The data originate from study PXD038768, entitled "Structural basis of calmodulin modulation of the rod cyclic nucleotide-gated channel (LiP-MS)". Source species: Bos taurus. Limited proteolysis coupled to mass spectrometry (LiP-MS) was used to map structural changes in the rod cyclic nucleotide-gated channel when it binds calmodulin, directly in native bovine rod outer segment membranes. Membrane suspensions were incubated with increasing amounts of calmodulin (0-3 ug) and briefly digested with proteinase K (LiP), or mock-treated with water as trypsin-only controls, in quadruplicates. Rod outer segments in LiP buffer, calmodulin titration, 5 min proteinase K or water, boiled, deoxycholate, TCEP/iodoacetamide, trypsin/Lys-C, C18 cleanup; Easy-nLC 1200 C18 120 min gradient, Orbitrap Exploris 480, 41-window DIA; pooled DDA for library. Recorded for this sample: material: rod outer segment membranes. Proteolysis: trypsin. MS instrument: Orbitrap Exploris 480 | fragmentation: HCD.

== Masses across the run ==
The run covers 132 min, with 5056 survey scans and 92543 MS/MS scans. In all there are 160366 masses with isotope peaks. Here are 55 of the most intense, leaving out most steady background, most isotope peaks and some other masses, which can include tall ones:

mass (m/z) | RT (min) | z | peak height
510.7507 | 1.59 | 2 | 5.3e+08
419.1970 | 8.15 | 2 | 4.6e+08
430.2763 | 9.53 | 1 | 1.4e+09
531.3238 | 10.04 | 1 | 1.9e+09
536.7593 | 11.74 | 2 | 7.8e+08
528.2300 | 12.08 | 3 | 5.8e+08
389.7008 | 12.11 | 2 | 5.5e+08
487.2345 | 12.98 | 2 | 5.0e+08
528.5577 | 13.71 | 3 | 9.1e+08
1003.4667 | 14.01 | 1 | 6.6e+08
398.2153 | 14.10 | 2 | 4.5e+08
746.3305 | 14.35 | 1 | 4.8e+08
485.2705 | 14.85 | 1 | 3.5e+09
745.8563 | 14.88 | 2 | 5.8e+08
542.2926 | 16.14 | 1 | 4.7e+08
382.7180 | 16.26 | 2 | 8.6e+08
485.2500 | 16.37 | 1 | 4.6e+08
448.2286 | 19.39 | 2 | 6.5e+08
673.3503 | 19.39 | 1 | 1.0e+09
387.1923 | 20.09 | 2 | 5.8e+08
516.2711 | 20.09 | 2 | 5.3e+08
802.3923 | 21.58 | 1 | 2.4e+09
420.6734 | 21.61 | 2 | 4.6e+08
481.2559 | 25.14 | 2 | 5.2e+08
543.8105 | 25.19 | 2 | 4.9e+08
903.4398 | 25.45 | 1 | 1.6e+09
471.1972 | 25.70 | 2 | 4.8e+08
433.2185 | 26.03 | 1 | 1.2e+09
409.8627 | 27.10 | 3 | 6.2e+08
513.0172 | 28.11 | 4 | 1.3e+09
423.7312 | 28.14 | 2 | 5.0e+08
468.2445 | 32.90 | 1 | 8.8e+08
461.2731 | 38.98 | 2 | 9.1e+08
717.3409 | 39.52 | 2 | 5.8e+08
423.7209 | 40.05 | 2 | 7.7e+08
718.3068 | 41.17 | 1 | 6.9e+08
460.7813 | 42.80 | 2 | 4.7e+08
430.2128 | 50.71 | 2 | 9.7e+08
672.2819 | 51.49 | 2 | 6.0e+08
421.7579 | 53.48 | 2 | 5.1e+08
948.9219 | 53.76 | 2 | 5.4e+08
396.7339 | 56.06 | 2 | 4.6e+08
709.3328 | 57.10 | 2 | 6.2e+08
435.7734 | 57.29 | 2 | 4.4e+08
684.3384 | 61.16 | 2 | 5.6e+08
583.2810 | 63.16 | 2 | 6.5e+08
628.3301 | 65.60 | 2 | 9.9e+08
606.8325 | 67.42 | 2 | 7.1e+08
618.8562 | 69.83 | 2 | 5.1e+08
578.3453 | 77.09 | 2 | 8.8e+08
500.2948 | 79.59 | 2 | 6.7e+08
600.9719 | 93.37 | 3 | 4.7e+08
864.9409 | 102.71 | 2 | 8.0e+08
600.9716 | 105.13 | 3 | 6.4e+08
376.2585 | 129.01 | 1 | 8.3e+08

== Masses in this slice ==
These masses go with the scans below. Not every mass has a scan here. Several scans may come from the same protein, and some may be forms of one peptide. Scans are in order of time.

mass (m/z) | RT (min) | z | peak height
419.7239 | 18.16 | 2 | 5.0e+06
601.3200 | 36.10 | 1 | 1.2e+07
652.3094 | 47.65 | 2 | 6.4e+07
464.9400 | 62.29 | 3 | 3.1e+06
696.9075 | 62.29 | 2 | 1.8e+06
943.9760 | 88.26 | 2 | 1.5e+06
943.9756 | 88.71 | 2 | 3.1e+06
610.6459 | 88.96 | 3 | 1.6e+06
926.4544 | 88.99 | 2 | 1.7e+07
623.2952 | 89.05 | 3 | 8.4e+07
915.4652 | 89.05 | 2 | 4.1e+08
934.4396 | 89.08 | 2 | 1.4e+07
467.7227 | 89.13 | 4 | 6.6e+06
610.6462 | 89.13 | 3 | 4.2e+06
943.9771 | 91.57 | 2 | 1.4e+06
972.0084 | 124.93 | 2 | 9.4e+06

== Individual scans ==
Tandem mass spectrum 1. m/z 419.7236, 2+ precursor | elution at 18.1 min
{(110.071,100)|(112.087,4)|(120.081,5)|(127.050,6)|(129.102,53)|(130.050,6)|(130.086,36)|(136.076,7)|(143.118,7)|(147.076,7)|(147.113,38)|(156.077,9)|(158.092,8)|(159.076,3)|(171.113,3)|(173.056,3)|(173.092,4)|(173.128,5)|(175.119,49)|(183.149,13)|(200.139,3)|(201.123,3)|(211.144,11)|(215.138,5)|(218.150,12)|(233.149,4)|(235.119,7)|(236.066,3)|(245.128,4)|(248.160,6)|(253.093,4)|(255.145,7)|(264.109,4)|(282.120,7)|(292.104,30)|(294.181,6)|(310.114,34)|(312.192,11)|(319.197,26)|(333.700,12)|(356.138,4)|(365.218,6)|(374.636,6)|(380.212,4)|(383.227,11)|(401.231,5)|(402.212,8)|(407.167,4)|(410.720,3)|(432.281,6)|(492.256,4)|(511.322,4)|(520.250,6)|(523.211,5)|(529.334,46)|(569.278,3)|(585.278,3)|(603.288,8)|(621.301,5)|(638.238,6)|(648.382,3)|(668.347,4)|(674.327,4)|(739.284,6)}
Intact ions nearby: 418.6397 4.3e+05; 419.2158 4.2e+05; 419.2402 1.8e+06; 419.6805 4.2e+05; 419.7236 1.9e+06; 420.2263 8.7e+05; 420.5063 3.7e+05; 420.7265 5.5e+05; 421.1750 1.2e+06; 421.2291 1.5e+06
Rank 1: GDHPITAK
Confidence: 99%
From: Sodium/potassium-transporting ATPase subunit alpha-1 (ATP1A1, Q08DA1) (or a close relative)
Interpreted peaks: {"110.071": "Imm-H", "129.102": "y1-H2O", "130.086": "y1-NH3", "147.113": "y1", "173.056": "b2", "173.092": "internal TA", "183.149": "internal PI-CO", "200.139": "y2-H2O", "201.123": "y2-NH3", "211.144": "internal PI", "215.138": "internal IT", "218.150": "y2", "235.119": "internal HP", "253.093": "internal DH", "282.120": "a3", "292.104": "b3-H2O", "294.181": "internal PIT-H2O", "310.114": "b3", "312.192": "internal PIT", "319.197": "y3", "333.700": "y6++", "383.227": "internal PITA", "407.167": "b4", "410.720": "p-H2O++", "432.281": "y4", "492.256": "a5", "511.322": "y5-H2O", "520.250": "b5", "529.334": "y5", "603.288": "b6-H2O", "621.301": "b6", "648.382": "y6-H2O", "674.327": "b7-H2O"}

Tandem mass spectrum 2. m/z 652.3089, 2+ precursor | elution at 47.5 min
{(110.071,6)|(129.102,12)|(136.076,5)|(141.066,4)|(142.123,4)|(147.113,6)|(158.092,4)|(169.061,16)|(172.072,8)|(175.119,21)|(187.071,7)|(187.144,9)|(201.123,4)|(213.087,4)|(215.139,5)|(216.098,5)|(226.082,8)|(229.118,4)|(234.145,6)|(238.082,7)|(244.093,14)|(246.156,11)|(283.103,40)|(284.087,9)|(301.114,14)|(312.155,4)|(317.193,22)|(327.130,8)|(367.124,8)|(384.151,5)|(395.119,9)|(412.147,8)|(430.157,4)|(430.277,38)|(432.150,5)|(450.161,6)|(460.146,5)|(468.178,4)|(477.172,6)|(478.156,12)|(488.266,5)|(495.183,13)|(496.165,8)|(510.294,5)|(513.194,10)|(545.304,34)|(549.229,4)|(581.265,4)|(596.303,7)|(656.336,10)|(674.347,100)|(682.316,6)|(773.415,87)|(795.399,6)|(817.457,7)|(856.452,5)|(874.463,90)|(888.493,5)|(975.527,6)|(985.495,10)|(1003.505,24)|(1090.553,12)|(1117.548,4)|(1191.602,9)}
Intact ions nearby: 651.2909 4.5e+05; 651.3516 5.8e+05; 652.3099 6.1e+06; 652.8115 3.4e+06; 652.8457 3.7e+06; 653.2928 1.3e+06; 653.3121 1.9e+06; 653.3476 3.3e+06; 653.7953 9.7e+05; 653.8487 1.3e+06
Rank 1: EGNETVEDIAAR
Confidence: 99%
From: Sodium/potassium-transporting ATPase subunit alpha-1 (ATP1A1, Q08DA1) (or a close relative)
Interpreted peaks: {"158.092": "y1-NH3", "169.061": "b2-H2O", "172.072": "internal GN", "175.119": "y1", "187.071": "b2", "201.123": "internal TV", "216.098": "internal NE-CO", "226.082": "internal NE-H2O", "229.118": "internal VE", "244.093": "internal NE", "246.156": "y2", "283.103": "b3-H2O", "284.087": "b3-NH3", "301.114": "b3", "317.193": "y3", "412.147": "b4-H2O", "430.157": "b4", "430.277": "y4", "513.194": "b5-H2O", "545.304": "y5", "656.336": "y6-H2O", "674.347": "y6", "773.415": "y7", "856.452": "y8-H2O", "874.463": "y8", "985.495": "y9-H2O", "1003.505": "y9", "1117.548": "y10"}

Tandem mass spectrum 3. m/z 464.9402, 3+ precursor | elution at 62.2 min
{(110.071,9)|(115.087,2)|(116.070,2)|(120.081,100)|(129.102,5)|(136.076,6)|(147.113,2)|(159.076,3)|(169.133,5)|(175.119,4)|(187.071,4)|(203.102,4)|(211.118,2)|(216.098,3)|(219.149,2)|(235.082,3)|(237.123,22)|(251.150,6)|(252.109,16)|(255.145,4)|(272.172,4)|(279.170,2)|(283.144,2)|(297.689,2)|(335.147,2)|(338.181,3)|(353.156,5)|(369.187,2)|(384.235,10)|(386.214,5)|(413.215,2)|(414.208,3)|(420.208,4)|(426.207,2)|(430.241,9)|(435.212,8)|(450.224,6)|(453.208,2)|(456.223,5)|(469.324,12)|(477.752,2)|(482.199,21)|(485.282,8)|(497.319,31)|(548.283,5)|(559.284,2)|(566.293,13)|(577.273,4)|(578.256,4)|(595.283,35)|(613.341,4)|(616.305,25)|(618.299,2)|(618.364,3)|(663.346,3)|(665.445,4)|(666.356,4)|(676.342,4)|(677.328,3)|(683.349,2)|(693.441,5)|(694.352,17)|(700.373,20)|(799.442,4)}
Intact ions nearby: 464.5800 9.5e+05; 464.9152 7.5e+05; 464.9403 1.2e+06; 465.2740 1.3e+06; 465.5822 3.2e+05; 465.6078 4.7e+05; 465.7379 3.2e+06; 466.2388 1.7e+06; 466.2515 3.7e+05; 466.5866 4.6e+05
Rank 1: RLNIPVSQVNPR
Confidence: 99%
From: Sodium/potassium-transporting ATPase subunit alpha-1 (ATP1A1, Q08DA1) (or a close relative)
Interpreted peaks: {"175.119": "y1", "255.145": "y2-NH3", "272.172": "y2", "297.689": "b5++", "369.187": "y3-NH3", "384.235": "b3", "386.214": "y3", "469.324": "a4", "485.282": "y4", "497.319": "b4", "613.341": "y5", "665.445": "a6", "683.349": "y6-NH3", "693.441": "b6", "700.373": "y6", "799.442": "y7"}

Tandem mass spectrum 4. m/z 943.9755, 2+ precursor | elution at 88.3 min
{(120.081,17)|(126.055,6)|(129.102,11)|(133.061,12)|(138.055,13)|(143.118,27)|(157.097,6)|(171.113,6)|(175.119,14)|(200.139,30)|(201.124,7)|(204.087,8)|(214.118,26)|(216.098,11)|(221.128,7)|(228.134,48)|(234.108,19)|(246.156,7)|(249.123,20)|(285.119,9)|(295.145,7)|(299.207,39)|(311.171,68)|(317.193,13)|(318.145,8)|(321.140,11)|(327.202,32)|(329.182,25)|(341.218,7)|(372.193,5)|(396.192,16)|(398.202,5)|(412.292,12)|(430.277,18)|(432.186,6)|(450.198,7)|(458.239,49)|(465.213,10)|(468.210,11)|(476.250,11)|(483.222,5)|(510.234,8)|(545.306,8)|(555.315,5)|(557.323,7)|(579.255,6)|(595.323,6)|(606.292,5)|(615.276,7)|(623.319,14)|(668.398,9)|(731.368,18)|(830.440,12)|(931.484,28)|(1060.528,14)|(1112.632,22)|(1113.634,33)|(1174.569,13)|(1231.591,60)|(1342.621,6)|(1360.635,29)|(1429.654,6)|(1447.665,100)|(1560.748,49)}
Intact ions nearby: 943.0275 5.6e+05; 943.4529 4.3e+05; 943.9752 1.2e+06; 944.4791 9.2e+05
Relative to scan 2, the neutral mass is about 583.33 Da heavier. The peaks in common include scan 2's y1, y2, y3, y4 and y5.
Rank 1: GVGIISEGNETVE(+57.02)DIAAR
Confidence: 85%
Close rivals: GVGIISEGNETVED(+57.02)IAAR [5%]
Too few site-determining ions to place the modification firmly.
From: Sodium/potassium-transporting ATPase subunit alpha-1 (ATP1A1, Q08DA1) (or a close relative)
Interpreted peaks, taking the likeliest candidate: {"129.102": "a2", "143.118": "internal GI-CO", "157.097": "b2", "171.113": "internal GI", "175.119": "y1", "201.124": "internal IS", "214.118": "b3", "246.156": "y2", "299.207": "a4", "317.193": "y3", "327.202": "b4", "430.277": "y4", "545.306": "y5", "731.368": "y6", "830.440": "y7", "931.484": "y8", "1060.528": "y9", "1174.569": "y10", "1231.591": "y11", "1342.621": "y12-H2O", "1360.635": "y12", "1429.654": "y13-H2O", "1447.665": "y13", "1560.748": "y14"}

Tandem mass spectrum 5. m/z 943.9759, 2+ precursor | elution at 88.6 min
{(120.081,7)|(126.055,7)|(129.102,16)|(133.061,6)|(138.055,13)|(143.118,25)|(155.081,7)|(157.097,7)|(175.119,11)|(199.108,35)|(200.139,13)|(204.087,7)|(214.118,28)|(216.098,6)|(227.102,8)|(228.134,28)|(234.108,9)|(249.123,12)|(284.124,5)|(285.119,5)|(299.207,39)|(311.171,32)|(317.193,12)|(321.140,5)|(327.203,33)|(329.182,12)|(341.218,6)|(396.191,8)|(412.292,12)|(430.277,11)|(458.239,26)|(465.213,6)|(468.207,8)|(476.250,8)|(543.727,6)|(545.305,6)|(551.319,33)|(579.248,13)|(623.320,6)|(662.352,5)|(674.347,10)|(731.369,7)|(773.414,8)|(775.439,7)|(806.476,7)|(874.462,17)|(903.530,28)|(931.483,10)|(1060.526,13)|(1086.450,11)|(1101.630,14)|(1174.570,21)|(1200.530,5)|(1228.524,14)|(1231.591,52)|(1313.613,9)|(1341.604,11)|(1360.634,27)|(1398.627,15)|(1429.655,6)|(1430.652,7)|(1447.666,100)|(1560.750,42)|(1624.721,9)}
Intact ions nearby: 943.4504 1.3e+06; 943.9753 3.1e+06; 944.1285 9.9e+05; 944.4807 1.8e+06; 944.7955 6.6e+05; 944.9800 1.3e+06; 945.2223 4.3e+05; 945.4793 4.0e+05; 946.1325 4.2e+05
Same precursor as scan 4 and at about the same time. A modification may sit on another residue here, which would move the fragments between the two sites. Recurring here: that scan's y4, y5, y9, y10, y11, y12, y13 and y14.
Rank 1: GVGIISEGNE(+57.02)TVEDIAAR
Confidence: 75%
From: Sodium/potassium-transporting ATPase subunit alpha-1 (ATP1A1, Q08DA1) (or a close relative), if the peptide is right
Interpreted peaks: {"129.102": "a2", "157.097": "b2", "175.119": "y1", "214.118": "b3", "299.207": "a4", "317.193": "y3", "327.203": "b4", "430.277": "y4", "545.305": "y5", "674.347": "y6", "773.414": "y7", "874.462": "y8", "1060.526": "y9", "1174.570": "y10", "1231.591": "y11", "1360.634": "y12", "1429.655": "y13-H2O", "1430.652": "y13-H2O isotope", "1447.666": "y13", "1560.750": "y14"}

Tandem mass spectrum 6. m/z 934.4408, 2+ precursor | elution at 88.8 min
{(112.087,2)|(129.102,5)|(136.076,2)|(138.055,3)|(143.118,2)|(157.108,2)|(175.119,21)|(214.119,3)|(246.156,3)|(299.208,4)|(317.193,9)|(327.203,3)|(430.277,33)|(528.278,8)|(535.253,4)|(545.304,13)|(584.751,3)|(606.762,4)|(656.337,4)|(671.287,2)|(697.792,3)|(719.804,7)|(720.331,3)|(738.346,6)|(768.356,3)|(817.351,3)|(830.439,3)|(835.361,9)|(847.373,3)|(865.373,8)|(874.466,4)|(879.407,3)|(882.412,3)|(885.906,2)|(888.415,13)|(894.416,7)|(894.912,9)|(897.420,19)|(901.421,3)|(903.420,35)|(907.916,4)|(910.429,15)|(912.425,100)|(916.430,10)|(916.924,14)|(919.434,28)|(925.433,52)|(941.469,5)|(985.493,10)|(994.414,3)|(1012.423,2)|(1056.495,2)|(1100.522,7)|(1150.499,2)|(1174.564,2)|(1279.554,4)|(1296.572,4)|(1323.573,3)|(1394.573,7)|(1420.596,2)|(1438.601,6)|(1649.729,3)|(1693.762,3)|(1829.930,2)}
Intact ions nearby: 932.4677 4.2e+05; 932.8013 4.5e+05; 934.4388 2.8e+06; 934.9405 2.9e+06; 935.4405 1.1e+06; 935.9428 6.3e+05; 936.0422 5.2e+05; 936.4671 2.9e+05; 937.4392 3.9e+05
Against scan 4, the neutral mass is about 19.07 Da lighter. Shared peaks include that scan's b3, b4, y1, y2, y3, y4 and y5.
Rank 1: GVGIISEGNETVEDIAAR, carrying a potassium ion in place of a proton (+37.956 Da) at an undetermined site
Confidence: 90%
From: Sodium/potassium-transporting ATPase subunit alpha-1 (ATP1A1, Q08DA1) (or a close relative)
Interpreted peaks: {"112.087": "Imm-R-NH3", "129.102": "a2", "157.108": "y1-H2O", "175.119": "y1", "214.119": "b3", "246.156": "y2", "299.208": "a4", "317.193": "y3", "327.203": "b4", "430.277": "y4", "528.278": "y5-NH3", "545.304": "y5", "656.337": "y6-H2O", "671.287": "y12++", "847.373": "b9-H2O", "865.373": "b9", "874.466": "y8", "897.420": "y17-NH3++", "925.433": "p-H2O++", "985.493": "y9-H2O", "994.414": "b10", "1100.522": "y10-NH3", "1174.564": "y11", "1323.573": "b13", "1420.596": "b14-H2O", "1438.601": "b14", "1693.762": "b17"}

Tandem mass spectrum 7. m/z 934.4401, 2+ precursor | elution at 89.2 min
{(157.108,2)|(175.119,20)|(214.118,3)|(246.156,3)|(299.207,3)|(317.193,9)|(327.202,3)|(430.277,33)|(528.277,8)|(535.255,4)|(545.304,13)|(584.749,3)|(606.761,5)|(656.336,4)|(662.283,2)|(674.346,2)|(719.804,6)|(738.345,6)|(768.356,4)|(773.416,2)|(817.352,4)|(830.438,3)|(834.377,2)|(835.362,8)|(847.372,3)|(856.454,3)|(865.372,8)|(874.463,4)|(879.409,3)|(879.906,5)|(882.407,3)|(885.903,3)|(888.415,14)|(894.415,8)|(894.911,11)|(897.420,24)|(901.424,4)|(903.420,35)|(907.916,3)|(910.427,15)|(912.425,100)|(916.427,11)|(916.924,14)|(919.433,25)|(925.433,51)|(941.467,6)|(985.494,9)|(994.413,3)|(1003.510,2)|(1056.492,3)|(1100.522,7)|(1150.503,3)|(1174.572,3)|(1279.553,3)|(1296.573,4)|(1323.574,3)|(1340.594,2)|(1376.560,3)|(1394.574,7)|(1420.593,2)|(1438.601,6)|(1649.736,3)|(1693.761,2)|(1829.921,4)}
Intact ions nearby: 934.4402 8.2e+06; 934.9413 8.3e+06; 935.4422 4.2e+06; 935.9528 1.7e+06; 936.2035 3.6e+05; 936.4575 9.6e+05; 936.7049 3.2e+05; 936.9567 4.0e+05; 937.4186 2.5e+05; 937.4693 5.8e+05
Compared with scan 4, this peptide measures about 19.07 Da lighter. Recurring here: that scan's b3, b4, y1, y2, y3, y4 and y5.
Rank 1: GVGIISEGNETVEDIAAR with a calcium ion in place of two protons (+37.947 Da) (unlocalised)
Confidence: 90%
From: Sodium/potassium-transporting ATPase subunit alpha-1 (ATP1A1, Q08DA1) (or a close relative)
Interpreted peaks: {"157.108": "y1-H2O", "175.119": "y1", "214.118": "b3", "246.156": "y2", "299.207": "a4", "317.193": "y3", "327.202": "b4", "430.277": "y4", "528.277": "y5-NH3", "545.304": "y5", "656.336": "y6-H2O", "662.283": "y12-H2O++", "674.346": "y6", "773.416": "y7", "856.454": "y8-H2O", "865.372": "b9", "874.463": "y8", "897.420": "y17-NH3++", "925.433": "p-H2O++", "985.494": "y9-H2O", "994.413": "b10", "1003.510": "y9", "1100.522": "y10-NH3", "1174.572": "y11", "1323.574": "b13", "1420.593": "b14-H2O", "1438.601": "b14", "1693.761": "b17"}

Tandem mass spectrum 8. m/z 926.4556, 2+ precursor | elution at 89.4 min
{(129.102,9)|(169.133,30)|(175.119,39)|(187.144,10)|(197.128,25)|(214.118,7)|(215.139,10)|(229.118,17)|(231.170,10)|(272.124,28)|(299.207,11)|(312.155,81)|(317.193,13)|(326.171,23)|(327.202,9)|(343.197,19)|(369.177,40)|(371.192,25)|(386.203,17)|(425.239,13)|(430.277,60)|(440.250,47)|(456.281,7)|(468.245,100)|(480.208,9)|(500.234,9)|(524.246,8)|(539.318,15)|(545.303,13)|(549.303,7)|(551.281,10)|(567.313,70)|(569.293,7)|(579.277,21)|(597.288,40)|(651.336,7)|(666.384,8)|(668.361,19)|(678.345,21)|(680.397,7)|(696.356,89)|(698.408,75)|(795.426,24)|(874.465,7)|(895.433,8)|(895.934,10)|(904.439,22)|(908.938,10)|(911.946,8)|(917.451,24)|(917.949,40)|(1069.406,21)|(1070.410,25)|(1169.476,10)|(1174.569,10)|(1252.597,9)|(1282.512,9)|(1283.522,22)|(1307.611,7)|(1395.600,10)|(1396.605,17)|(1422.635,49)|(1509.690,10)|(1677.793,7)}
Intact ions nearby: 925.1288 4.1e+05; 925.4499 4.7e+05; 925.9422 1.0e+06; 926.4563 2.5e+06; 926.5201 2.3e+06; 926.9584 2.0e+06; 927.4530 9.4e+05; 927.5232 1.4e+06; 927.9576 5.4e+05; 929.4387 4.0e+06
Rank 1: GVGIISEGNETVEDIAAR plus a sodium ion in place of a proton (+21.982 Da), site not determined
Confidence: 40%
From: Sodium/potassium-transporting ATPase subunit alpha-1 (ATP1A1, Q08DA1) (or a close relative), if the peptide is right
Interpreted peaks: {"129.102": "a2", "175.119": "y1", "214.118": "b3", "299.207": "a4", "317.193": "y3", "327.202": "b4", "371.192": "internal DIAA", "430.277": "y4", "545.303": "y5", "579.277": "y11-NH3++", "678.345": "b7", "874.465": "y8", "917.451": "p-H2O++", "917.949": "p-NH3++", "1174.569": "y11", "1307.611": "b13", "1395.600": "y13-NH3", "1422.635": "b14", "1677.793": "b17"}

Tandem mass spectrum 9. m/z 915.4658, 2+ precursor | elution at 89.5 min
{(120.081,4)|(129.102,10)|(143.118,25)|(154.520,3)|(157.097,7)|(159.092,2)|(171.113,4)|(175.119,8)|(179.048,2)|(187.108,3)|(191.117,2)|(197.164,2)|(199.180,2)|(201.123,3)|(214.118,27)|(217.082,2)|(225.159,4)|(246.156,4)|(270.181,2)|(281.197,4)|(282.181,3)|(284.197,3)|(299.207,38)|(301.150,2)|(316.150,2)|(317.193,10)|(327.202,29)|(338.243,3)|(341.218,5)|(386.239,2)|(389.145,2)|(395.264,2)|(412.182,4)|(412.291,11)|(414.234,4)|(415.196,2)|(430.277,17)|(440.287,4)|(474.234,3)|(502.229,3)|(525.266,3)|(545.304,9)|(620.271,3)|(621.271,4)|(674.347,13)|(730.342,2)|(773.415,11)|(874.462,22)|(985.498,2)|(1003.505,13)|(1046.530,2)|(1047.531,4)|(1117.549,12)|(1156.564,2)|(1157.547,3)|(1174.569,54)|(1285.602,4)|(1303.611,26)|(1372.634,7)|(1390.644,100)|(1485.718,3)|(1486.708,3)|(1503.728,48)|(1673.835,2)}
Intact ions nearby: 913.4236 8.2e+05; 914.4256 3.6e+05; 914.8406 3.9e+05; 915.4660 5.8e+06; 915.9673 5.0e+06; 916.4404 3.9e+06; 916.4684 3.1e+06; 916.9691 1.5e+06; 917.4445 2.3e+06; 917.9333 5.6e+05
Against scan 4, this peptide measures about 57.02 Da lighter. The peaks in common include that scan's b2, b3, b4, y1, y2, y3, y4 and y5. Shifted by that mass: scan 4's y6 to 674.347, y7 to 773.415, y8 to 874.462, y9 to 1003.505, y10 to 1117.549.
Rank 1: GVGIISEGNETVEDIAAR
Confidence: 99%
From: Sodium/potassium-transporting ATPase subunit alpha-1 (ATP1A1, Q08DA1) (or a close relative)
Interpreted peaks: {"129.102": "a2", "143.118": "internal GI-CO", "157.097": "b2", "171.113": "internal GI", "175.119": "y1", "201.123": "internal IS", "214.118": "b3", "217.082": "internal SE", "246.156": "y2", "270.181": "internal VGI", "284.197": "internal GII", "299.207": "a4", "317.193": "y3", "327.202": "b4", "412.291": "a5", "430.277": "y4", "440.287": "b5", "545.304": "y5", "674.347": "y6", "773.415": "y7", "874.462": "y8", "985.498": "y9-H2O", "1003.505": "y9", "1117.549": "y10", "1157.547": "y11-NH3", "1174.569": "y11", "1303.611": "y12", "1372.634": "y13-H2O", "1390.644": "y13", "1485.718": "y14-H2O", "1486.708": "y14-NH3", "1503.728": "y14", "1673.835": "y16"}

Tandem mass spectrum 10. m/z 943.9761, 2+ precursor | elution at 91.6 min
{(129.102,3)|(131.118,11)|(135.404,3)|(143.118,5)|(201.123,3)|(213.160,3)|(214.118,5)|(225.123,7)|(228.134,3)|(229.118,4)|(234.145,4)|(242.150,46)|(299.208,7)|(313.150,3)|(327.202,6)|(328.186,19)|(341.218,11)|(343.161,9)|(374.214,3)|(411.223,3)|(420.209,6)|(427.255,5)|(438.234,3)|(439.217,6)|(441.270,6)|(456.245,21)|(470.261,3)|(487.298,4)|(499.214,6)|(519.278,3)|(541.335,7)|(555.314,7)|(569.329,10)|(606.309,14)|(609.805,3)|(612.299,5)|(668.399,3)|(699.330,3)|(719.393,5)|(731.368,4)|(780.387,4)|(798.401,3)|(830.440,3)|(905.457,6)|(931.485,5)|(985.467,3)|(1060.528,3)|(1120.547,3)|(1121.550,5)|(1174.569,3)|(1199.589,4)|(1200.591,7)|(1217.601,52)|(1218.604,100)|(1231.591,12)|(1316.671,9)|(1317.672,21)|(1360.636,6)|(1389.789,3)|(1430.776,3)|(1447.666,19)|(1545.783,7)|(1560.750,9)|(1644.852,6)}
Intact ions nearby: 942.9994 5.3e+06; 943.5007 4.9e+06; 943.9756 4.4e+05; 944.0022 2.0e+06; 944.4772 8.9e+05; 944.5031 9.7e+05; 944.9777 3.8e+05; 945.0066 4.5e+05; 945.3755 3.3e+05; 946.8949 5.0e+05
Rank 1: no reliable match

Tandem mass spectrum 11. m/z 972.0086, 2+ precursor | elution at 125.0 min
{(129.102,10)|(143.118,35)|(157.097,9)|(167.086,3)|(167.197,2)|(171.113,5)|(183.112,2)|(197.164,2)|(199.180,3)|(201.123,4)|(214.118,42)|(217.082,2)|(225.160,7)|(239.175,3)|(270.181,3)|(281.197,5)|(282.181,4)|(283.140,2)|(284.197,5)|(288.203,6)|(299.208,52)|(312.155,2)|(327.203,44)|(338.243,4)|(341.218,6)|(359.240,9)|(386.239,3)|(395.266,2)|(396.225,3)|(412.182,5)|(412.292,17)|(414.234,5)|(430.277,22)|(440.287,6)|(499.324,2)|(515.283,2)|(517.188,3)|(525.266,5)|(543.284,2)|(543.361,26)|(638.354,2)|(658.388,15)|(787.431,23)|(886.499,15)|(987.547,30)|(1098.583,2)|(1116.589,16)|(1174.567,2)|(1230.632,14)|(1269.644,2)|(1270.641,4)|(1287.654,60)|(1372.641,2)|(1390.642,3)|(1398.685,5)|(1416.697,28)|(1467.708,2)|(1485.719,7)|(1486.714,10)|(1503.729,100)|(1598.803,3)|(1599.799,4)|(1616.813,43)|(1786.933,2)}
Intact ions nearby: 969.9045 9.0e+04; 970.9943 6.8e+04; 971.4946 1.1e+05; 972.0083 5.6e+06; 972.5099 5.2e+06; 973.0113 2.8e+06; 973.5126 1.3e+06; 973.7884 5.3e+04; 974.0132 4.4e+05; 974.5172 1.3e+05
Against scan 4, the neutral mass is about 56.07 Da heavier. Recurring here: scan 4's b2, b3 and b4. Shifted by that mass: scan 4's y6 to 787.431 (y7 here), y7 to 886.499 (y8 here), y8 to 987.547 (y9 here), y9 to 1116.589 (y10 here), y10 to 1230.632 (y11 here).
Rank 1: GVGIISEGNETVEDIAARL
Confidence: 99%
From: Sodium/potassium-transporting ATPase subunit alpha-1 (ATP1A1, Q08DA1) (or a close relative)
Interpreted peaks: {"129.102": "a2", "143.118": "internal GI-CO", "157.097": "b2", "171.113": "internal GI", "183.112": "internal IS-H2O", "201.123": "internal IS", "214.118": "b3", "217.082": "internal SE", "270.181": "internal VGI", "284.197": "internal GII", "288.203": "y2", "299.208": "a4", "327.203": "b4", "359.240": "y3", "412.292": "a5", "430.277": "y4", "440.287": "b5", "543.361": "y5", "638.354": "b7-H2O", "658.388": "y6", "787.431": "y7", "886.499": "y8", "987.547": "y9", "1098.583": "y10-H2O", "1116.589": "y10", "1230.632": "y11", "1269.644": "y12-H2O", "1287.654": "y12", "1398.685": "y13-H2O", "1416.697": "y13", "1485.719": "y14-H2O", "1486.714": "y14-NH3", "1503.729": "y14", "1598.803": "y15-H2O", "1599.799": "y15-NH3", "1616.813": "y15", "1786.933": "y17"}

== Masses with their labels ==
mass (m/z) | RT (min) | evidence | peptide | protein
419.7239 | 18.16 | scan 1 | GDHPITAK | ATP1A1 (or a close relative)
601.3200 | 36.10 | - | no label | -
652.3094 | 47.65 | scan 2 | EGNETVEDIAAR | ATP1A1 (or a close relative)
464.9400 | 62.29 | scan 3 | RLNIPVSQVNPR | ATP1A1 (or a close relative)
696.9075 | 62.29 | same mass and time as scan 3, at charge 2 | RLNIPVSQVNPR | ATP1A1 (or a close relative)
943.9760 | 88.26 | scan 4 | GVGIISEGNETVE(+57.02)DIAAR (site uncertain) | ATP1A1 (or a close relative)
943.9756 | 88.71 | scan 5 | GVGIISEGNE(+57.02)TVEDIAAR (uncertain) | ATP1A1 (or a close relative), if the peptide is right
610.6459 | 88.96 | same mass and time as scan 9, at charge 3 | GVGIISEGNETVEDIAAR | ATP1A1 (or a close relative)
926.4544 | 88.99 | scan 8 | GVGIISEGNETVEDIAAR plus a sodium ion in place of a proton (+21.982 Da), site not determined (only a guess) | ATP1A1 (or a close relative), if the peptide is right
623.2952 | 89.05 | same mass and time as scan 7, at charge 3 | GVGIISEGNETVEDIAAR, carrying a calcium ion in place of two protons (+37.947 Da) at an undetermined site | ATP1A1 (or a close relative)
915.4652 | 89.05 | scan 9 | GVGIISEGNETVEDIAAR | ATP1A1 (or a close relative)
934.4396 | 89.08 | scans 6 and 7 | GVGIISEGNETVEDIAAR + a potassium ion in place of a proton (+37.956 Da) (site open) | ATP1A1 (or a close relative)
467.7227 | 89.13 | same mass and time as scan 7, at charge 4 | GVGIISEGNETVEDIAAR + a calcium ion in place of two protons (+37.947 Da) (site open) | ATP1A1 (or a close relative)
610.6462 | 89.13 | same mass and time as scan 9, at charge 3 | GVGIISEGNETVEDIAAR | ATP1A1 (or a close relative)
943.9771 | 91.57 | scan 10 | no label | -
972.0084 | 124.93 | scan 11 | GVGIISEGNETVEDIAARL | ATP1A1 (or a close relative)

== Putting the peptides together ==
- Scans 1, 2, 3, 4, 6, 7, 9 and 11: 5 peptides of Sodium/potassium-transporting ATPase subunit alpha-1 (ATP1A1, Q08DA1). These scans cover residues 616-623 and 628-656 of its 1021 residues. Each could also come from a close relative. Scans 5 and 8 may belong here too.